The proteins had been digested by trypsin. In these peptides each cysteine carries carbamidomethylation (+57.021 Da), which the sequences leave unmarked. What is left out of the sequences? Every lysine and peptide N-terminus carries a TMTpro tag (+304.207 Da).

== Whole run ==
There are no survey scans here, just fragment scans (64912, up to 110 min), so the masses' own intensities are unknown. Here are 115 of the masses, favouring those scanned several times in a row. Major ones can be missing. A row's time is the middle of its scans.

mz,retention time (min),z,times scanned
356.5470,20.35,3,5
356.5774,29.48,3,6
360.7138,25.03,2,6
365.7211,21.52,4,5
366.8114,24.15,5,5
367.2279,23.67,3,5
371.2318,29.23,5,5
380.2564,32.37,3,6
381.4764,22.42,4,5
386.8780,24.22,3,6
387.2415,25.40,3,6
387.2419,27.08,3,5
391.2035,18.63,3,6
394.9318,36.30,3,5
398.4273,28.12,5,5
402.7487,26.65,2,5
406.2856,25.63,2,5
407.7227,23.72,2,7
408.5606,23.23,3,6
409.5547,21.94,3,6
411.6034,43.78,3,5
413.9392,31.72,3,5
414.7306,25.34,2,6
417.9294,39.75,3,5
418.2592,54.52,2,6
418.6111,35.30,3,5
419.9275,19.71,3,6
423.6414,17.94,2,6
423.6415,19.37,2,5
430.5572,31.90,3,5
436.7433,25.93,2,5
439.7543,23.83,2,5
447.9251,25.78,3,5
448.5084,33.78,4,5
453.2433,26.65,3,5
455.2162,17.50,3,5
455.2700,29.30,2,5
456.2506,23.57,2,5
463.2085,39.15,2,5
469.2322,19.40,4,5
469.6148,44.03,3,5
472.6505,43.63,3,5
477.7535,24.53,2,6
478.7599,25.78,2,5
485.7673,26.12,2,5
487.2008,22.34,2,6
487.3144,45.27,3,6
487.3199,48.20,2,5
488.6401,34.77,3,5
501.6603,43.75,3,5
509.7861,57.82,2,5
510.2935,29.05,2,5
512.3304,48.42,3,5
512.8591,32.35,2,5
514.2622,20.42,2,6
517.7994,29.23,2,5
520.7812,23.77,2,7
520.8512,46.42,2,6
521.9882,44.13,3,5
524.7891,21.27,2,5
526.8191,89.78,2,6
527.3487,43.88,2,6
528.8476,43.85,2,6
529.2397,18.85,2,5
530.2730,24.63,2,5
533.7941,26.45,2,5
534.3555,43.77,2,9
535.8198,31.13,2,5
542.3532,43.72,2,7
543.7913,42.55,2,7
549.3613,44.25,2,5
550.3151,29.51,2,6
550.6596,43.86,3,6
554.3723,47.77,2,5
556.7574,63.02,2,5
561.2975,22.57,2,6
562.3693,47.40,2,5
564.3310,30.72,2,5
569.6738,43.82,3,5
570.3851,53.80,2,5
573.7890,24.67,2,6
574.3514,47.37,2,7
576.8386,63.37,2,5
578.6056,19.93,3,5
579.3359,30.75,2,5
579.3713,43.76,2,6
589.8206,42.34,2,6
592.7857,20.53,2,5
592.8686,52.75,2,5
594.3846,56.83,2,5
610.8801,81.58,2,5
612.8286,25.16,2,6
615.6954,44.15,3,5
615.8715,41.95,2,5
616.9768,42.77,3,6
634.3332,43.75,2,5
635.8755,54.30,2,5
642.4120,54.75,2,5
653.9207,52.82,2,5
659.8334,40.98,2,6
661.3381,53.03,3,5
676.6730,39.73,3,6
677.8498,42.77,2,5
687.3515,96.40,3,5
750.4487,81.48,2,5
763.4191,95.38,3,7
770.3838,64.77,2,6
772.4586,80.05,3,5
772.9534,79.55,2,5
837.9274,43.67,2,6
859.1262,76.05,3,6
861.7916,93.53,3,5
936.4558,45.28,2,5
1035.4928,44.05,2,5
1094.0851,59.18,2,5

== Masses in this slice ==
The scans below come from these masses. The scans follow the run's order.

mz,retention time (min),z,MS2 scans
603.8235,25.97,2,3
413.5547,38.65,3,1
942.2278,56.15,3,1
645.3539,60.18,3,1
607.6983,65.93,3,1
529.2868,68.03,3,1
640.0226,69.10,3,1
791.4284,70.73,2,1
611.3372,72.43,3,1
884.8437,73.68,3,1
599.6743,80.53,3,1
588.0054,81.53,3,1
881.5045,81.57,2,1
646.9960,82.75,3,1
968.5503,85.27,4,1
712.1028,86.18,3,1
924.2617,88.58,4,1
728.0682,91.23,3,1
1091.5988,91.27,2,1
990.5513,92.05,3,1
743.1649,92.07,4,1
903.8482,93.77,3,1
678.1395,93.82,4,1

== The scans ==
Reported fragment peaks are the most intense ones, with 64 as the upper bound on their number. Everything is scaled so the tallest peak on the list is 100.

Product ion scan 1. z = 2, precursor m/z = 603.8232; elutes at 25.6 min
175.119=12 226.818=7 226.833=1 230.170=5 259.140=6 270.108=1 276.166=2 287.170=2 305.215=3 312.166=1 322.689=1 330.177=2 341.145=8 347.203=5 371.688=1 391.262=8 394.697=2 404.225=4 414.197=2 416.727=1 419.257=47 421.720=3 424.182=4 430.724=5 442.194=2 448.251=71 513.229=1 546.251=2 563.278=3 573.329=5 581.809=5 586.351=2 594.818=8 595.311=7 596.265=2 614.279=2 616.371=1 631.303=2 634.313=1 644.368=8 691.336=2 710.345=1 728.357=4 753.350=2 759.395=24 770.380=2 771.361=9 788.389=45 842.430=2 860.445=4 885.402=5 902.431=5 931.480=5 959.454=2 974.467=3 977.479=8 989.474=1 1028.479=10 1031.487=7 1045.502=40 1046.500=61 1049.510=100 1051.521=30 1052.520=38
Best match: NPGADTATR (near certain, 99%)
Ion assignments: 175.119 is y1; 259.140 is y2-17; 276.166 is y2; 305.215 is tag ion; 330.177 is y3-17; 341.145 is internal PGAD; 347.203 is y3; 391.262 is a1; 394.697 is y8^2; 419.257 is b1; 442.194 is internal PGADT; 448.251 is y4; 513.229 is internal PGADTA; 546.251 is y5-17; 563.278 is y5; 573.329 is b3; 594.818 is prec-18^2; 595.311 is prec-17^2; 616.371 is a4; 634.313 is y6; 644.368 is b4; 691.336 is y7; 759.395 is b5; 770.380 is y8-18; 771.361 is y8-17; 788.389 is y8; 842.430 is b6-18; 860.445 is b6; 931.480 is b7

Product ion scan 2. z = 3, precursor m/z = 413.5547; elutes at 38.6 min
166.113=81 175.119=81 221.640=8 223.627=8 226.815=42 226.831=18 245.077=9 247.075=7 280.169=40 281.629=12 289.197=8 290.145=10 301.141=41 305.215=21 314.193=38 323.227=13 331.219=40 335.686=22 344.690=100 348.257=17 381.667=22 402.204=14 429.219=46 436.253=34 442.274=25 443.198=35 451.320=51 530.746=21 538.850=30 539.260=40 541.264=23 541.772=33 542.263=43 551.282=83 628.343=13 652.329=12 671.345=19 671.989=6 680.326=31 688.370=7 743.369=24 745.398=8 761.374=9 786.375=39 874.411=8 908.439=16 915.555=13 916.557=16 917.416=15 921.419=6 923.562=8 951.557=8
Best match: MDEIDRR (near certain, 99%)
Ion assignments: 166.113 is y2^2; 175.119 is y1; 223.627 is y3^2; 245.077 is internal DE; 280.169 is y4^2; 305.215 is tag ion; 314.193 is y2-17; 331.219 is y2; 335.686 is y5-18^2; 344.690 is y5^2; 402.204 is y6^2; 429.219 is y3-17; 436.253 is b1; 551.282 is b2; 652.329 is a3; 671.345 is y5-17; 680.326 is b3; 688.370 is y5; 786.375 is y6-17; 908.439 is b5

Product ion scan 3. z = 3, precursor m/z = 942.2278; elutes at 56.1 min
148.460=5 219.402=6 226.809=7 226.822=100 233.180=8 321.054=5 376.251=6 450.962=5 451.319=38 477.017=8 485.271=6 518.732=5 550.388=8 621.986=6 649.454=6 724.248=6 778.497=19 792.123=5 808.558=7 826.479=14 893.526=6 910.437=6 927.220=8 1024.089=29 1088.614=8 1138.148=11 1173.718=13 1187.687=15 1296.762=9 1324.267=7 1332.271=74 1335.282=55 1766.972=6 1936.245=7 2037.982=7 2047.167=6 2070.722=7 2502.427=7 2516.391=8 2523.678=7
Best match: AKLHDYYKDEVVK (near certain, 99%)
Ion assignments: 376.251 is b1; 451.319 is y1; 550.388 is y2; 649.454 is y3; 778.497 is y4; 808.558 is b2; 826.479 is y8^2; 893.526 is y5; 1024.089 is b9^2; 1088.614 is b10^2; 1138.148 is b11^2; 1173.718 is b5; 1187.687 is b12^2; 1766.972 is y9; 2047.167 is b9

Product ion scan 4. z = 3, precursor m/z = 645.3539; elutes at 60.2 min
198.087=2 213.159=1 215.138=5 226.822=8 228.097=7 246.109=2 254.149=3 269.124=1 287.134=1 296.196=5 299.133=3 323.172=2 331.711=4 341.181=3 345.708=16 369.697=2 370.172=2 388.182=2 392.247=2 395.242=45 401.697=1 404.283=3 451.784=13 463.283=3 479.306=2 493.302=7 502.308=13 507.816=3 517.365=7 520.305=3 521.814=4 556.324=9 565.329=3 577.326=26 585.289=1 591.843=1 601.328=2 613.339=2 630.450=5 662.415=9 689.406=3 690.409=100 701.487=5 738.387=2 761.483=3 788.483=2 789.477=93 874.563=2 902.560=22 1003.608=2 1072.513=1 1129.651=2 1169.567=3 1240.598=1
Best match: VLIAPGNYHM[+15.9949]EITR (very likely, 90%)
Ion assignments: 369.697 is y6-64^2; 401.697 is y6^2; 404.283 is b1; 517.365 is b2; 601.328 is y5-64; 630.450 is b3; 701.487 is b4; 738.387 is y6-64; 1072.513 is y9-64; 1169.567 is y10-64; 1240.598 is y11-64

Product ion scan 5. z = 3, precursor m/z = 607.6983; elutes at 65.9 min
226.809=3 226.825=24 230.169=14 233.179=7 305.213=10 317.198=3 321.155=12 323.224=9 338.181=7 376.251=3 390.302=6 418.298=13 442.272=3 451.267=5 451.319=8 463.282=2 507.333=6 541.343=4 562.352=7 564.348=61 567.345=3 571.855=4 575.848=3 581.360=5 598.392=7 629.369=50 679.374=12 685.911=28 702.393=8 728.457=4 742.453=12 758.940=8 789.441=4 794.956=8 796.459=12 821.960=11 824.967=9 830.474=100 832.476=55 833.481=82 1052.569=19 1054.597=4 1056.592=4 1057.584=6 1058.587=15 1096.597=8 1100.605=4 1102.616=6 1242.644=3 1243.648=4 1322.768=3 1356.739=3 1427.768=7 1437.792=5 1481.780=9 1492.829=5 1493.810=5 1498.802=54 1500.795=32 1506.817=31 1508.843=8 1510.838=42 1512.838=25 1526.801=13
Best match: LYKEDLIYR (near certain, 99%)
Ion assignments: 305.213 is tag ion; 321.155 is y2-17; 338.181 is y2; 390.302 is a1; 418.298 is b1; 451.267 is y3; 507.333 is b3^2; 564.348 is y4; 571.855 is b4^2; 581.360 is b2; 629.369 is b5^2; 679.374 is y5; 685.911 is b6^2; 702.393 is y8^2; 742.453 is b7^2

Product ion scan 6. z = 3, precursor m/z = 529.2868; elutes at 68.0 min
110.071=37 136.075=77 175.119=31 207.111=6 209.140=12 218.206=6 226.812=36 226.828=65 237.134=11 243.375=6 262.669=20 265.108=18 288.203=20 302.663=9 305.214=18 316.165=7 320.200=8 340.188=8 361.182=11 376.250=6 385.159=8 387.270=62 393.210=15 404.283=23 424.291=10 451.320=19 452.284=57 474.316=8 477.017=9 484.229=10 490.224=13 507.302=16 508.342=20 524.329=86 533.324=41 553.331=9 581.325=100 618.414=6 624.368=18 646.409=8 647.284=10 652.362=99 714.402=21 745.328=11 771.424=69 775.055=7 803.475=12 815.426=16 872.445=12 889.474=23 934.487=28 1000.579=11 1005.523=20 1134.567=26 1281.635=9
Best match: FEAYGW[+3.9949]HVIR (very likely, 90%)
Ion assignments: 110.071 is imm H; 136.075 is imm Y; 175.119 is y1; 209.140 is internal HV-28; 237.134 is internal HV; 262.669 is y4^2; 288.203 is y2; 305.214 is tag ion; 385.159 is internal GW[+3.9949]H; 387.270 is y3; 424.291 is a1; 452.284 is b1; 484.229 is internal GW[+3.9949]HV; 507.302 is y4-17; 524.329 is y4; 553.331 is a2; 581.325 is b2; 624.368 is a3; 652.362 is b3; 714.402 is y5; 771.424 is y6; 815.426 is b4; 872.445 is b5; 934.487 is y7; 1005.523 is y8; 1134.567 is y9

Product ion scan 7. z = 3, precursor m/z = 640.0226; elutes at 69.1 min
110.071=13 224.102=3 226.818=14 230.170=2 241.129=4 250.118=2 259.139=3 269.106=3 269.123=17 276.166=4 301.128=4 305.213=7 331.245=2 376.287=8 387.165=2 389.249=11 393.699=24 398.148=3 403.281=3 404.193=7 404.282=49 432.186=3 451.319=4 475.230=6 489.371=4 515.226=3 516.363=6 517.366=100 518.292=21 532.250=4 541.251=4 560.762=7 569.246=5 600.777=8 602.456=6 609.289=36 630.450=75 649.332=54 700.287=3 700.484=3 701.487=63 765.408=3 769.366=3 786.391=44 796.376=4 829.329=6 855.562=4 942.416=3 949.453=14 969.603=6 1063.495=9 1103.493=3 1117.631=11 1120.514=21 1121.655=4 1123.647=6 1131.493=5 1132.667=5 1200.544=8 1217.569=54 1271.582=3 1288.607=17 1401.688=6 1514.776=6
Against scan 4, this peptide measures about 15.99 Da lighter. The peaks in common include that scan's b1, b2, b3 and b4. Moved by the same mass, divided by the ion's charge: scan 4's y6^2 to 393.699.
Best match: VLIAPGNYHMEITR (near certain, 99%)
Ion assignments: 110.071 is imm H; 259.139 is y2-17; 269.106 is internal HM; 269.123 is internal PGN; 276.166 is y2; 301.128 is internal YH; 305.213 is tag ion; 376.287 is a1; 389.249 is y3; 393.699 is y6^2; 398.148 is internal HME; 404.282 is b1; 432.186 is internal PGNY; 475.230 is y7^2; 489.371 is a2; 517.366 is b2; 518.292 is y4; 532.250 is y8^2; 560.762 is y9^2; 569.246 is internal PGNYH; 600.777 is y10-17^2; 602.456 is a3; 609.289 is y10^2; 630.450 is b3; 649.332 is y5; 700.287 is internal PGNYHM; 701.487 is b4; 765.408 is b11^2; 769.366 is y6-17; 786.391 is y6; 855.562 is b6; 949.453 is y7; 969.603 is b7; 1063.495 is y8; 1103.493 is y9-17; 1120.514 is y9; 1132.667 is b8; 1200.544 is y10-17; 1217.569 is y10; 1271.582 is y11-17; 1288.607 is y11; 1401.688 is y12; 1514.776 is y13

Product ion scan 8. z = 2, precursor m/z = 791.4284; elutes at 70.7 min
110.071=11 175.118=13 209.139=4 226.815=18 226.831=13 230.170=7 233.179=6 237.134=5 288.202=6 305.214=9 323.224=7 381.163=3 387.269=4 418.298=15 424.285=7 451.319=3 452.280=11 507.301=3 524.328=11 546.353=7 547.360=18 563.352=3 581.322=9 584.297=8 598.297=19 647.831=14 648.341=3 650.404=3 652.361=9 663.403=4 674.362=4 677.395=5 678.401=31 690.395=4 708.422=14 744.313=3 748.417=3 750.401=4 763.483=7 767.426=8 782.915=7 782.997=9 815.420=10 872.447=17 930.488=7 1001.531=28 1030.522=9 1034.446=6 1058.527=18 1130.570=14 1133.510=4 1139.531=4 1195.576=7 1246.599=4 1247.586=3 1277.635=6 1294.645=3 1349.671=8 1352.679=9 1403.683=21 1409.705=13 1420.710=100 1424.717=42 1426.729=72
Compared with scan 6, this peptide measures about 4.00 Da lighter. Shared peaks include scan 6's b2, b3, b4, b5, y1, y2, y3 and y4. Shifted by that mass: scan 6's y6 to 767.426, y7 to 930.488, y8 to 1001.531, y9 to 1130.570.
Best match: FEAYGWHVIR (near certain, 99%)
Ion assignments: 110.071 is imm H; 175.118 is y1; 288.202 is y2; 305.214 is tag ion; 381.163 is internal GWH; 387.269 is y3; 424.285 is a1; 452.280 is b1; 507.301 is y4-17; 524.328 is y4; 581.322 is b2; 598.297 is b7^2; 647.831 is b8^2; 652.361 is b3; 750.401 is y6-17; 767.426 is y6; 782.915 is prec-17^2; 815.420 is b4; 872.447 is b5; 930.488 is y7; 1001.531 is y8; 1030.522 is a6; 1058.527 is b6; 1130.570 is y9; 1195.576 is b7; 1294.645 is b8

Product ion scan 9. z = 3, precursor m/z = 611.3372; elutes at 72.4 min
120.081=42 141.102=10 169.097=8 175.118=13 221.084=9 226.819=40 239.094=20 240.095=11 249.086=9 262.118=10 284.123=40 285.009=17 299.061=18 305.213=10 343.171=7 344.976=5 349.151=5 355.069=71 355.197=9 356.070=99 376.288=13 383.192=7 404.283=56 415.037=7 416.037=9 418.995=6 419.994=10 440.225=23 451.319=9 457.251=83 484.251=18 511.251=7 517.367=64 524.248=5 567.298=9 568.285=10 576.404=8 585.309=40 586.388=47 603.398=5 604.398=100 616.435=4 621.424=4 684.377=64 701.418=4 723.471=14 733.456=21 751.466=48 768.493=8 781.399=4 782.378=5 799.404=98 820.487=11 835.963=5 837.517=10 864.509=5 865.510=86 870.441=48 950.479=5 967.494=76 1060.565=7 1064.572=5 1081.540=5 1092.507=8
Best match: VLSFNPADVQPNAR (near certain, 99%)
Ion assignments: 120.081 is imm F; 141.102 is internal PA-28; 169.097 is internal PA; 175.118 is y1; 262.118 is internal FN; 284.123 is internal PAD; 305.213 is tag ion; 343.171 is y3-17; 349.151 is internal SFN; 376.288 is a1; 383.192 is internal PADV; 404.283 is b1; 440.225 is y4-17; 457.251 is y4; 484.251 is y9^2; 511.251 is internal PADVQ; 517.367 is b2; 568.285 is y5-17; 576.404 is a3; 585.309 is y5; 586.388 is b3-18; 604.398 is b3; 684.377 is y6; 723.471 is a4; 733.456 is b4-18; 751.466 is b4; 781.399 is y7-18; 782.378 is y7-17; 799.404 is y7; 837.517 is a5; 865.510 is b5; 870.441 is y8; 967.494 is y9; 1081.540 is y10

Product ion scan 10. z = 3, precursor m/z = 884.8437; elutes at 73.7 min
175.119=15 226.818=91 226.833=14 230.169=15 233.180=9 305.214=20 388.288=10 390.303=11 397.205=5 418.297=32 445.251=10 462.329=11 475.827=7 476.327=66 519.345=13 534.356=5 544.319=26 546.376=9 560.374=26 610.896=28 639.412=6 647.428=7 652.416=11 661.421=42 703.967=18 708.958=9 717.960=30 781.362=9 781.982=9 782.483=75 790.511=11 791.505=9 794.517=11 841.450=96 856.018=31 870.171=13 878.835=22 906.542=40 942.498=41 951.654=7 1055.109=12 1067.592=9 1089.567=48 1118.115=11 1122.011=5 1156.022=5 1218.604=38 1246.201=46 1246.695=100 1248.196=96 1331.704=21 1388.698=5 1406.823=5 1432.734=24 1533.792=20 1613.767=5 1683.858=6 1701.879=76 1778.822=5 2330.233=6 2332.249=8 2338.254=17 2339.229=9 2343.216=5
Best match: LTKPATTLEFTPAEVAAQR (near certain, 99%)
Ion assignments: 175.119 is y1; 305.214 is tag ion; 390.303 is a1; 397.205 is internal PAEV; 418.297 is b1; 445.251 is y4; 476.327 is b3^2; 519.345 is b2; 534.356 is internal TK; 544.319 is y5; 560.374 is b5^2; 610.896 is b6^2; 652.416 is b7-18^2; 661.421 is b7^2; 708.958 is b8-18^2; 717.960 is b8^2; 782.483 is b9^2; 841.450 is y8; 856.018 is b10^2; 878.835 is prec-18^3; 906.542 is b11^2; 942.498 is y9; 951.654 is b3; 1055.109 is b14^2; 1067.592 is y17^2; 1089.567 is y10; 1118.115 is y18^2; 1218.604 is y11; 1331.704 is y12; 1432.734 is y13; 1533.792 is y14; 1683.858 is y16-18; 1701.879 is y16

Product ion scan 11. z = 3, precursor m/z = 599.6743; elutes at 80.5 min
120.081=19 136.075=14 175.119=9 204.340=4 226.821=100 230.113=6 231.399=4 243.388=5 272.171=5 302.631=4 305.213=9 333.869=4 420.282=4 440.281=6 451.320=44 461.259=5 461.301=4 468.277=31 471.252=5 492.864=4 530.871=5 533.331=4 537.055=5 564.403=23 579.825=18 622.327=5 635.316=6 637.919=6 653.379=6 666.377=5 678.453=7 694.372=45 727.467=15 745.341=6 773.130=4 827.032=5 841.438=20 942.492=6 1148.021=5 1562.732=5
Best match: YPEFTQYLK (near certain, 98%)
Ion assignments: 120.081 is imm F; 136.075 is imm Y; 230.113 is internal TQ; 305.213 is tag ion; 440.281 is a1; 451.320 is y1; 468.277 is b1; 564.403 is y2; 666.377 is a3; 694.372 is b3; 727.467 is y3; 841.438 is b4; 942.492 is b5

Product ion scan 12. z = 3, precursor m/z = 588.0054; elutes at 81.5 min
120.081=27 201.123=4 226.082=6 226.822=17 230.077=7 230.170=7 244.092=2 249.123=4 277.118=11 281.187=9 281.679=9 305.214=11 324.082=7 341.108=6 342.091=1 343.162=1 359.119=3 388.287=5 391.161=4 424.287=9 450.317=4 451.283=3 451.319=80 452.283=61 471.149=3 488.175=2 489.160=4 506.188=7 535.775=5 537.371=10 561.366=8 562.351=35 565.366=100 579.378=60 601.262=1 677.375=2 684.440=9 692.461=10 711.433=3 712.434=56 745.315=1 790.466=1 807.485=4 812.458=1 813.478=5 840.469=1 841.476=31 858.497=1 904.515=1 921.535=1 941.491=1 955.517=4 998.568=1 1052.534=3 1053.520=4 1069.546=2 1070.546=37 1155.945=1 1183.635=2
Best match: FIFENDLQK (near certain, 99%)
Ion assignments: 120.081 is imm F; 226.082 is internal EN-18; 230.077 is internal ND; 244.092 is internal EN; 249.123 is internal FE-28; 277.118 is internal FE; 281.679 is y2-17^2; 305.214 is tag ion; 341.108 is internal END-18; 343.162 is internal NDL; 359.119 is internal END; 391.161 is internal FEN; 424.287 is a1; 451.319 is y1; 452.283 is b1; 506.188 is internal FEND; 537.371 is a2; 561.366 is y2-18; 562.351 is y2-17; 565.366 is b2; 579.378 is y2; 684.440 is a3; 692.461 is y3; 712.434 is b3; 790.466 is y4-17; 807.485 is y4; 813.478 is a4; 841.476 is b4; 921.535 is y5; 955.517 is b5; 1052.534 is b6-18; 1053.520 is b6-17; 1070.546 is b6; 1183.635 is b7

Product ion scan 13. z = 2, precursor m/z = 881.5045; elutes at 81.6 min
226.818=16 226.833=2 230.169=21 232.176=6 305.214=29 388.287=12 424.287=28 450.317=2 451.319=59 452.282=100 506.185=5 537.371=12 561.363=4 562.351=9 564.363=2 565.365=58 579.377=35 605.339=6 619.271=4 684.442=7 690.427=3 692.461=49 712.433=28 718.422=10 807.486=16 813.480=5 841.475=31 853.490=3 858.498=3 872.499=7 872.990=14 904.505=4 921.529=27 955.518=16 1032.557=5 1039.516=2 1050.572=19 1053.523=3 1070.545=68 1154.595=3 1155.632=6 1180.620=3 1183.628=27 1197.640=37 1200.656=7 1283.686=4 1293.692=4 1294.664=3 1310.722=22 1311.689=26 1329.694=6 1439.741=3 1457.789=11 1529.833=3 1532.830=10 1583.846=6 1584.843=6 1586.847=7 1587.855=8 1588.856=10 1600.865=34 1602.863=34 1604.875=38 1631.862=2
Same neutral mass as scan 12, at another charge and at about the same time. The peaks in common include that scan's b5, b6, b7, y1, y2, y3, y4 and y5.
Best match: FIFENDLQK (near certain, 99%)
Ion assignments: 305.214 is tag ion; 424.287 is a1; 451.319 is y1; 452.282 is b1; 506.185 is internal FEND; 537.371 is a2; 561.363 is y2-18; 562.351 is y2-17; 565.365 is b2; 579.377 is y2; 684.442 is a3; 692.461 is y3; 712.433 is b3; 807.486 is y4; 813.480 is a4; 841.475 is b4; 872.499 is prec-18^2; 872.990 is prec-17^2; 904.505 is y5-17; 921.529 is y5; 955.518 is b5; 1032.557 is y6-18; 1050.572 is y6; 1053.523 is b6-17; 1070.545 is b6; 1155.632 is a7; 1180.620 is y7-17; 1183.628 is b7; 1197.640 is y7; 1283.686 is a8; 1294.664 is b8-17; 1310.722 is y8; 1311.689 is b8

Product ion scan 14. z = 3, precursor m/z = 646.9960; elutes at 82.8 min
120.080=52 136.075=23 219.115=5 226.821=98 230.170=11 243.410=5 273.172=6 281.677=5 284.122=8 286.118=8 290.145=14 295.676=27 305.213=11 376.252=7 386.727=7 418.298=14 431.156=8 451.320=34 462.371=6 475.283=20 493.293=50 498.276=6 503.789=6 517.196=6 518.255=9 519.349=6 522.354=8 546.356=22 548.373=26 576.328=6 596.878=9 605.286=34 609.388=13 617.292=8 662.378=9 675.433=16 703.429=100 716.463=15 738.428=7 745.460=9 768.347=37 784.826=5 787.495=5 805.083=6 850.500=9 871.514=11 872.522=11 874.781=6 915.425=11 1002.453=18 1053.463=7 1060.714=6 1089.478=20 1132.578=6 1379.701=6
Best match: TSPLFSSFYSVEDR (near certain, 99%)
Ion assignments: 120.080 is imm F; 136.075 is imm Y; 290.145 is y2; 305.213 is tag ion; 475.283 is b2-18; 493.293 is b2; 518.255 is y4; 605.286 is y5; 675.433 is a4; 703.429 is b4; 768.347 is y6; 850.500 is b5; 915.425 is y7; 1002.453 is y8; 1089.478 is y9

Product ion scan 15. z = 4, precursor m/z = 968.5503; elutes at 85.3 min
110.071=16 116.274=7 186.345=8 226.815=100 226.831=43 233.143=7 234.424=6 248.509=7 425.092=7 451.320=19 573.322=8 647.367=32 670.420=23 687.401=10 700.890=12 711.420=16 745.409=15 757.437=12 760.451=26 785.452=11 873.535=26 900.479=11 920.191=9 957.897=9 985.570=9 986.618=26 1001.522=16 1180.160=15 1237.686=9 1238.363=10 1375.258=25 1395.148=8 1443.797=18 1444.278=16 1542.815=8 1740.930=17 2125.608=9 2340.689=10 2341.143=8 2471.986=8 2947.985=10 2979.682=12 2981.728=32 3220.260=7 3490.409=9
Best match: QVDLIIHGGYLGQKPTTVIDLTDDTPVVVR (very likely, 90%)
Ion assignments: 110.071 is imm H; 647.367 is b3; 670.420 is y6; 700.890 is b10^2; 757.437 is b11^2; 760.451 is b4; 785.452 is y7; 873.535 is b5; 900.479 is y8; 986.618 is b6; 1001.522 is y9; 1542.815 is y14; 1740.930 is y16

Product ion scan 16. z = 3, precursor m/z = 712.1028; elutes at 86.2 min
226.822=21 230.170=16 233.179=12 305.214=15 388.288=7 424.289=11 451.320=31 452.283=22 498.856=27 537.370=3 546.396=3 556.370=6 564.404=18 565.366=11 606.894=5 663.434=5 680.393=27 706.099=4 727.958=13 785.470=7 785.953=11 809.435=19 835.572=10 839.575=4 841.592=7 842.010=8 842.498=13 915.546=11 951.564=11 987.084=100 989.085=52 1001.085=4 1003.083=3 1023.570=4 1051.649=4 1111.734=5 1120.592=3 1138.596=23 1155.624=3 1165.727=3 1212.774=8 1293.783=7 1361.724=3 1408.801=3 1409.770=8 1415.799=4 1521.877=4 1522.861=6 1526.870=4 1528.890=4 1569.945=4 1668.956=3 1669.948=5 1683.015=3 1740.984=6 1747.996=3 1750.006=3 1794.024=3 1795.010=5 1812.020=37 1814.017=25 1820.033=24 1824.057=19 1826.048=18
Best match: FIDELTDKLK (near certain, 99%)
Ion assignments: 305.214 is tag ion; 424.289 is a1; 451.320 is y1; 452.283 is b1; 498.856 is y3^2; 537.370 is a2; 546.396 is y2-18; 556.370 is y4^2; 564.404 is y2; 565.366 is b2; 606.894 is y5^2; 663.434 is y6^2; 680.393 is b3; 706.099 is prec-18^3; 727.958 is y7^2; 785.470 is y8^2; 785.953 is b8^2; 809.435 is b4; 842.010 is y9^2; 842.498 is b9^2; 1023.570 is b6; 1111.734 is y4; 1120.592 is b7-18; 1138.596 is b7; 1212.774 is y5; 1569.945 is y8; 1683.015 is y9

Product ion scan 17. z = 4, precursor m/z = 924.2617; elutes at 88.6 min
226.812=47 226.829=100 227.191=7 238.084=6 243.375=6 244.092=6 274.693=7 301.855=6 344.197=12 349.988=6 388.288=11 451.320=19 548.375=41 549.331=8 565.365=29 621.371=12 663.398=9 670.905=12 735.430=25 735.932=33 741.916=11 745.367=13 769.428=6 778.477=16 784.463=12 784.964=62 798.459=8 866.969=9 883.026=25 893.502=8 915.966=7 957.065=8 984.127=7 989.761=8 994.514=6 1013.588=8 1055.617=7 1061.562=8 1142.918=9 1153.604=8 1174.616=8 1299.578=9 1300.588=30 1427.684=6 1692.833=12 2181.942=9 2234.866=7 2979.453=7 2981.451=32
Best match: IFDEKVEVPVFLTQASQFNDGGVNK (very likely, 90%)
Ion assignments: 344.197 is internal PVF; 451.320 is y1; 565.365 is b2; 621.371 is b5^2; 670.905 is b6^2; 735.430 is b7^2; 735.932 is b7^2 13C; 778.477 is y5; 784.964 is b8^2; 883.026 is b10^2; 893.502 is y6

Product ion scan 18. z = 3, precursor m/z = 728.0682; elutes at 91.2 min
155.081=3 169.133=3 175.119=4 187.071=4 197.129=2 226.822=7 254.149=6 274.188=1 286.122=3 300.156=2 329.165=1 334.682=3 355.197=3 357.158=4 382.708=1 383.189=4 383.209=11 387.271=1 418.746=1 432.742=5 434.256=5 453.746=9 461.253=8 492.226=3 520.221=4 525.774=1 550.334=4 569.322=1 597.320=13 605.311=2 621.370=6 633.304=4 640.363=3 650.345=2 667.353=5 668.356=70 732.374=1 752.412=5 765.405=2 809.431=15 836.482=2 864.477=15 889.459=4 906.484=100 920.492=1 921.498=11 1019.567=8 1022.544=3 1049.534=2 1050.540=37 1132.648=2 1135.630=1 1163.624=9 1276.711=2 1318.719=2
Best match: EYAPVGELIPGMAYLVR (near certain, 99%)
Ion assignments: 155.081 is internal PG; 169.133 is internal PV-28; 175.119 is y1; 187.071 is internal GE; 197.129 is internal PV; 254.149 is internal PVG; 274.188 is y2; 286.122 is internal PGM; 300.156 is internal GEL; 357.158 is internal PGMA; 383.189 is internal PVGE; 387.271 is y3; 434.256 is b1; 453.746 is y8^2; 520.221 is internal PGMAY; 550.334 is y4; 569.322 is a2; 597.320 is b2; 621.370 is y5; 633.304 is internal PGMAYL; 640.363 is a3; 650.345 is b3-18; 668.356 is b3; 752.412 is y6; 765.405 is b4; 809.431 is y7; 836.482 is a5; 864.477 is b5; 889.459 is y8-17; 906.484 is y8; 921.498 is b6; 1019.567 is y9; 1022.544 is a7; 1050.540 is b7; 1132.648 is y10; 1135.630 is a8; 1163.624 is b8; 1276.711 is b9; 1318.719 is y12

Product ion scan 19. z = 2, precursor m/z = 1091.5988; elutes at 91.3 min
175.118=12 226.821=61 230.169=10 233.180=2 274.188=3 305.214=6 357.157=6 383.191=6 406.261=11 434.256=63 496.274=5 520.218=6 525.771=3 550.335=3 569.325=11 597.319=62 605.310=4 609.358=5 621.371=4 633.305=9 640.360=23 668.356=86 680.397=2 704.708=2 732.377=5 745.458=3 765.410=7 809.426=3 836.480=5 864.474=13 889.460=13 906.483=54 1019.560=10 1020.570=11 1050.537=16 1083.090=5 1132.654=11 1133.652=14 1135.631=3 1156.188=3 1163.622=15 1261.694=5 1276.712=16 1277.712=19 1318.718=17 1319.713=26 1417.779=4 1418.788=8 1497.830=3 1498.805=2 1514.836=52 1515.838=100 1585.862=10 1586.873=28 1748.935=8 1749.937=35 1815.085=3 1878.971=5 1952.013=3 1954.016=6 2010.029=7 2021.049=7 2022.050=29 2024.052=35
The same neutral mass as scan 18, in a different charge state and at about the same time. The peaks in common include scan 18's y2, y4, y5, y7, y8, y9, y10 and y12.
Best match: EYAPVGELIPGMAYLVR (near certain, 99%)
Ion assignments: 175.118 is y1; 274.188 is y2; 305.214 is tag ion; 357.157 is internal PGMA; 383.191 is internal PVGE; 406.261 is a1; 434.256 is b1; 496.274 is internal PVGEL; 520.218 is internal PGMAY; 550.335 is y4; 569.325 is a2; 597.319 is b2; 609.358 is internal PVGELI; 621.371 is y5; 633.305 is internal PGMAYL; 640.360 is a3; 668.356 is b3; 765.410 is b4; 809.426 is y7; 836.480 is a5; 864.474 is b5; 889.460 is y8-17; 906.483 is y8; 1019.560 is y9; 1020.570 is y9 13C; 1050.537 is b7; 1083.090 is prec-17^2; 1132.654 is y10; 1133.652 is y10 13C; 1135.631 is a8; 1163.622 is b8; 1261.694 is y11; 1276.712 is b9; 1277.712 is b9 13C; 1318.718 is y12; 1319.713 is y12 13C; 1417.779 is y13; 1418.788 is y13 13C; 1497.830 is y14-17; 1514.836 is y14; 1585.862 is y15; 1748.935 is y16

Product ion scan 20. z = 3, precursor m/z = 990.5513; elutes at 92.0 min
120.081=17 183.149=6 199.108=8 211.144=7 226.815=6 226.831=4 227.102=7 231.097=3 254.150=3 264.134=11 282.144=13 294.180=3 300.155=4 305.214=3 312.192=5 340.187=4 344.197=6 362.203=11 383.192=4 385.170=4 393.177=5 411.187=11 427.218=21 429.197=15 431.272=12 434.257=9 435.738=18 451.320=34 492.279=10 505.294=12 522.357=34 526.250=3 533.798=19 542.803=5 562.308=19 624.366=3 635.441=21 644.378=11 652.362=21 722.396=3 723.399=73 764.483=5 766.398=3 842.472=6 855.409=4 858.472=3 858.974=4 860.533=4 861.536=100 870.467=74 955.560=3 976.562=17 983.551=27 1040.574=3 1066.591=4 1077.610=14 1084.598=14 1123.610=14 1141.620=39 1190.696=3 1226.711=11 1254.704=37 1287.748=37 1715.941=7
Best match: EAFAFLTGLPTTEPLTDPELAK (near certain, 99%)
Ion assignments: 120.081 is imm F; 183.149 is internal LP-28; 199.108 is internal PT; 211.144 is internal LP; 227.102 is internal EP; 231.097 is internal TE; 282.144 is internal PTT-18; 294.180 is internal LPT-18; 300.155 is internal PTT; 305.214 is tag ion; 312.192 is internal LPT; 340.187 is internal EPL; 427.218 is internal PLTD; 429.197 is internal PTTE; 431.272 is y5^2; 434.257 is b1; 451.320 is y1; 505.294 is b2; 522.357 is y2; 526.250 is internal PTTEP; 624.366 is a3; 635.441 is y3; 644.378 is y9^2; 652.362 is b3; 723.399 is b4; 764.483 is y4; 842.472 is a5; 858.472 is y13^2; 858.974 is y13^2 13C; 861.536 is y5; 870.467 is b5; 955.560 is a6; 976.562 is y6; 983.551 is b6; 1066.591 is b7-18; 1077.610 is y7; 1084.598 is b7; 1123.610 is b8-18; 1141.620 is b8; 1190.696 is y8; 1226.711 is a9; 1254.704 is b9; 1287.748 is y9; 1715.941 is y13

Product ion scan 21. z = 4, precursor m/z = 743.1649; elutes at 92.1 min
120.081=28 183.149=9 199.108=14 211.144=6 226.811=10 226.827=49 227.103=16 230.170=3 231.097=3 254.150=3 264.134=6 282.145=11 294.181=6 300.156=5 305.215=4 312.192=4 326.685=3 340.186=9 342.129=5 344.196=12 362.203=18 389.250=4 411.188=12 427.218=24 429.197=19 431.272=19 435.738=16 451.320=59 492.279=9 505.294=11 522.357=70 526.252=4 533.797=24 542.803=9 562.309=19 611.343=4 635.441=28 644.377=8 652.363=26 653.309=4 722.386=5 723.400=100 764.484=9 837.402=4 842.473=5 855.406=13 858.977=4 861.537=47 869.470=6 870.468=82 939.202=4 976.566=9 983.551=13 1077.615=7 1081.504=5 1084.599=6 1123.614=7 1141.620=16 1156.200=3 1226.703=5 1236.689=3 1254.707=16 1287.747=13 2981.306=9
Same neutral mass as scan 20, at another charge and at about the same time. Shared peaks include scan 20's y3, y4, y5, y5^2, y6, y7, y9 and y9^2.
Best match: EAFAFLTGLPTTEPLTDPELAK (near certain, 99%)
Ion assignments: 120.081 is imm F; 183.149 is internal LP-28; 199.108 is internal PT; 211.144 is internal LP; 227.103 is internal EP; 231.097 is internal TE; 282.145 is internal PTT-18; 294.181 is internal LPT-18; 300.156 is internal PTT; 305.215 is tag ion; 312.192 is internal LPT; 340.186 is internal EPL; 342.129 is internal DPE; 427.218 is internal PLTD; 429.197 is internal PTTE; 431.272 is y5^2; 451.320 is y1; 505.294 is b2; 522.357 is y2; 526.252 is internal PTTEP; 635.441 is y3; 644.377 is y9^2; 652.363 is b3; 723.400 is b4; 764.484 is y4; 842.473 is a5; 861.537 is y5; 870.468 is b5; 976.566 is y6; 983.551 is b6; 1077.615 is y7; 1084.599 is b7; 1123.614 is b8-18; 1141.620 is b8; 1226.703 is a9; 1236.689 is b9-18; 1254.707 is b9; 1287.747 is y9

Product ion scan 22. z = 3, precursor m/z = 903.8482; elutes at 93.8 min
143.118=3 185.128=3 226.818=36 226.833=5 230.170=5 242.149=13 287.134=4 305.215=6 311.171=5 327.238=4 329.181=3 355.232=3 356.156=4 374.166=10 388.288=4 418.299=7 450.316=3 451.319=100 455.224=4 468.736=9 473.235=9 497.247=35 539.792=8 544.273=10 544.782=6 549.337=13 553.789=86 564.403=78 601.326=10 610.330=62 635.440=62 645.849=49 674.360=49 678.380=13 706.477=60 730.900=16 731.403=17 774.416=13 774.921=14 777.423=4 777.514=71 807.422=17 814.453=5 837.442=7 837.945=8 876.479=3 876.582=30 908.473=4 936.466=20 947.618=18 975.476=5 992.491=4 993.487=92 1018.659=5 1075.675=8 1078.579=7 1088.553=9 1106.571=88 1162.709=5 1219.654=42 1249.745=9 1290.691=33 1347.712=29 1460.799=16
Best match: LMEEEGILAGISSGAAVAAALK (near certain, 99%)
Ion assignments: 185.128 is internal LA; 242.149 is internal LAG; 287.134 is internal SGAA; 305.215 is tag ion; 329.181 is internal AGIS; 355.232 is internal GILA; 418.299 is b1; 451.319 is y1; 549.337 is b2; 564.403 is y2; 635.440 is y3; 678.380 is b3; 706.477 is y4; 777.514 is y5; 807.422 is b4; 876.582 is y6; 908.473 is a5; 936.466 is b5; 947.618 is y7; 975.476 is b6-18; 993.487 is b6; 1018.659 is y8; 1075.675 is y9; 1078.579 is a7; 1088.553 is b7-18; 1106.571 is b7; 1162.709 is y10; 1219.654 is b8; 1249.745 is y11; 1290.691 is b9; 1347.712 is b10; 1460.799 is b11

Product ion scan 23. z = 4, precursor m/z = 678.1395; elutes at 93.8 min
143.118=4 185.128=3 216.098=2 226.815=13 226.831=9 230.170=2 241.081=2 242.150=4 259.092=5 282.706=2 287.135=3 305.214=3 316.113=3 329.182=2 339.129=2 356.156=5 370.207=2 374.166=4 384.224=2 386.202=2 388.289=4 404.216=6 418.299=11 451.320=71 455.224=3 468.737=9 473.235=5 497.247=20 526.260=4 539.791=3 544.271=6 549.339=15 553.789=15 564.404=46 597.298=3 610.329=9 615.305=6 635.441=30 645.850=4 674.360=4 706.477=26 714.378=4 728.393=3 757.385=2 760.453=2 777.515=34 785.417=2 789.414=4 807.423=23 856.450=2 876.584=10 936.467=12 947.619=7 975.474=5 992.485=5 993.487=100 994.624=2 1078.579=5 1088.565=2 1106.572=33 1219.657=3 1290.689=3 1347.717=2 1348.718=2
The same neutral mass as scan 22, in a different charge state and at about the same time. Recurring here: scan 22's b10, y1, y2, y3, y4, y5, y6 and y7.
Best match: LMEEEGILAGISSGAAVAAALK (near certain, 99%)
Ion assignments: 185.128 is internal LA; 216.098 is internal SGA; 241.081 is internal EE-18; 242.150 is internal LAG; 259.092 is internal EE; 282.706 is y2^2; 287.135 is internal SGAA; 305.214 is tag ion; 316.113 is internal EEG; 329.182 is internal AGIS; 418.299 is b1; 451.320 is y1; 549.339 is b2; 564.404 is y2; 635.441 is y3; 706.477 is y4; 777.515 is y5; 789.414 is b4-18; 807.423 is b4; 876.584 is y6; 936.467 is b5; 947.619 is y7; 975.474 is b6-18; 993.487 is b6; 1078.579 is a7; 1088.565 is b7-18; 1106.572 is b7; 1219.657 is b8; 1290.689 is b9; 1347.717 is b10; 1348.718 is b10 13C

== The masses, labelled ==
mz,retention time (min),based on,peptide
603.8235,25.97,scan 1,NPGADTATR
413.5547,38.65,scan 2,MDEIDRR
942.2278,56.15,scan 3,AKLHDYYKDEVVK
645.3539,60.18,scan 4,VLIAPGNYHM[+15.9949]EITR
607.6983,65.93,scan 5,LYKEDLIYR
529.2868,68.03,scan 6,FEAYGW[+3.9949]HVIR
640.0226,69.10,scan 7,VLIAPGNYHMEITR
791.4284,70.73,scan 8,FEAYGWHVIR
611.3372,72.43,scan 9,VLSFNPADVQPNAR
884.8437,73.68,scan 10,LTKPATTLEFTPAEVAAQR
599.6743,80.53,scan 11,YPEFTQYLK
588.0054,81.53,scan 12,FIFENDLQK
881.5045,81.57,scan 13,FIFENDLQK
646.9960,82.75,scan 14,TSPLFSSFYSVEDR
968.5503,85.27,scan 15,QVDLIIHGGYLGQKPTTVIDLTDDTPVVVR
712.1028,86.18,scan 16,FIDELTDKLK
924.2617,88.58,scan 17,IFDEKVEVPVFLTQASQFNDGGVNK
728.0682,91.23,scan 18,EYAPVGELIPGMAYLVR
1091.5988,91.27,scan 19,EYAPVGELIPGMAYLVR
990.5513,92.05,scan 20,EAFAFLTGLPTTEPLTDPELAK
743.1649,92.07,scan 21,EAFAFLTGLPTTEPLTDPELAK
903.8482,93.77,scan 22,LMEEEGILAGISSGAAVAAALK
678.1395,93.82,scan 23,LMEEEGILAGISSGAAVAAALK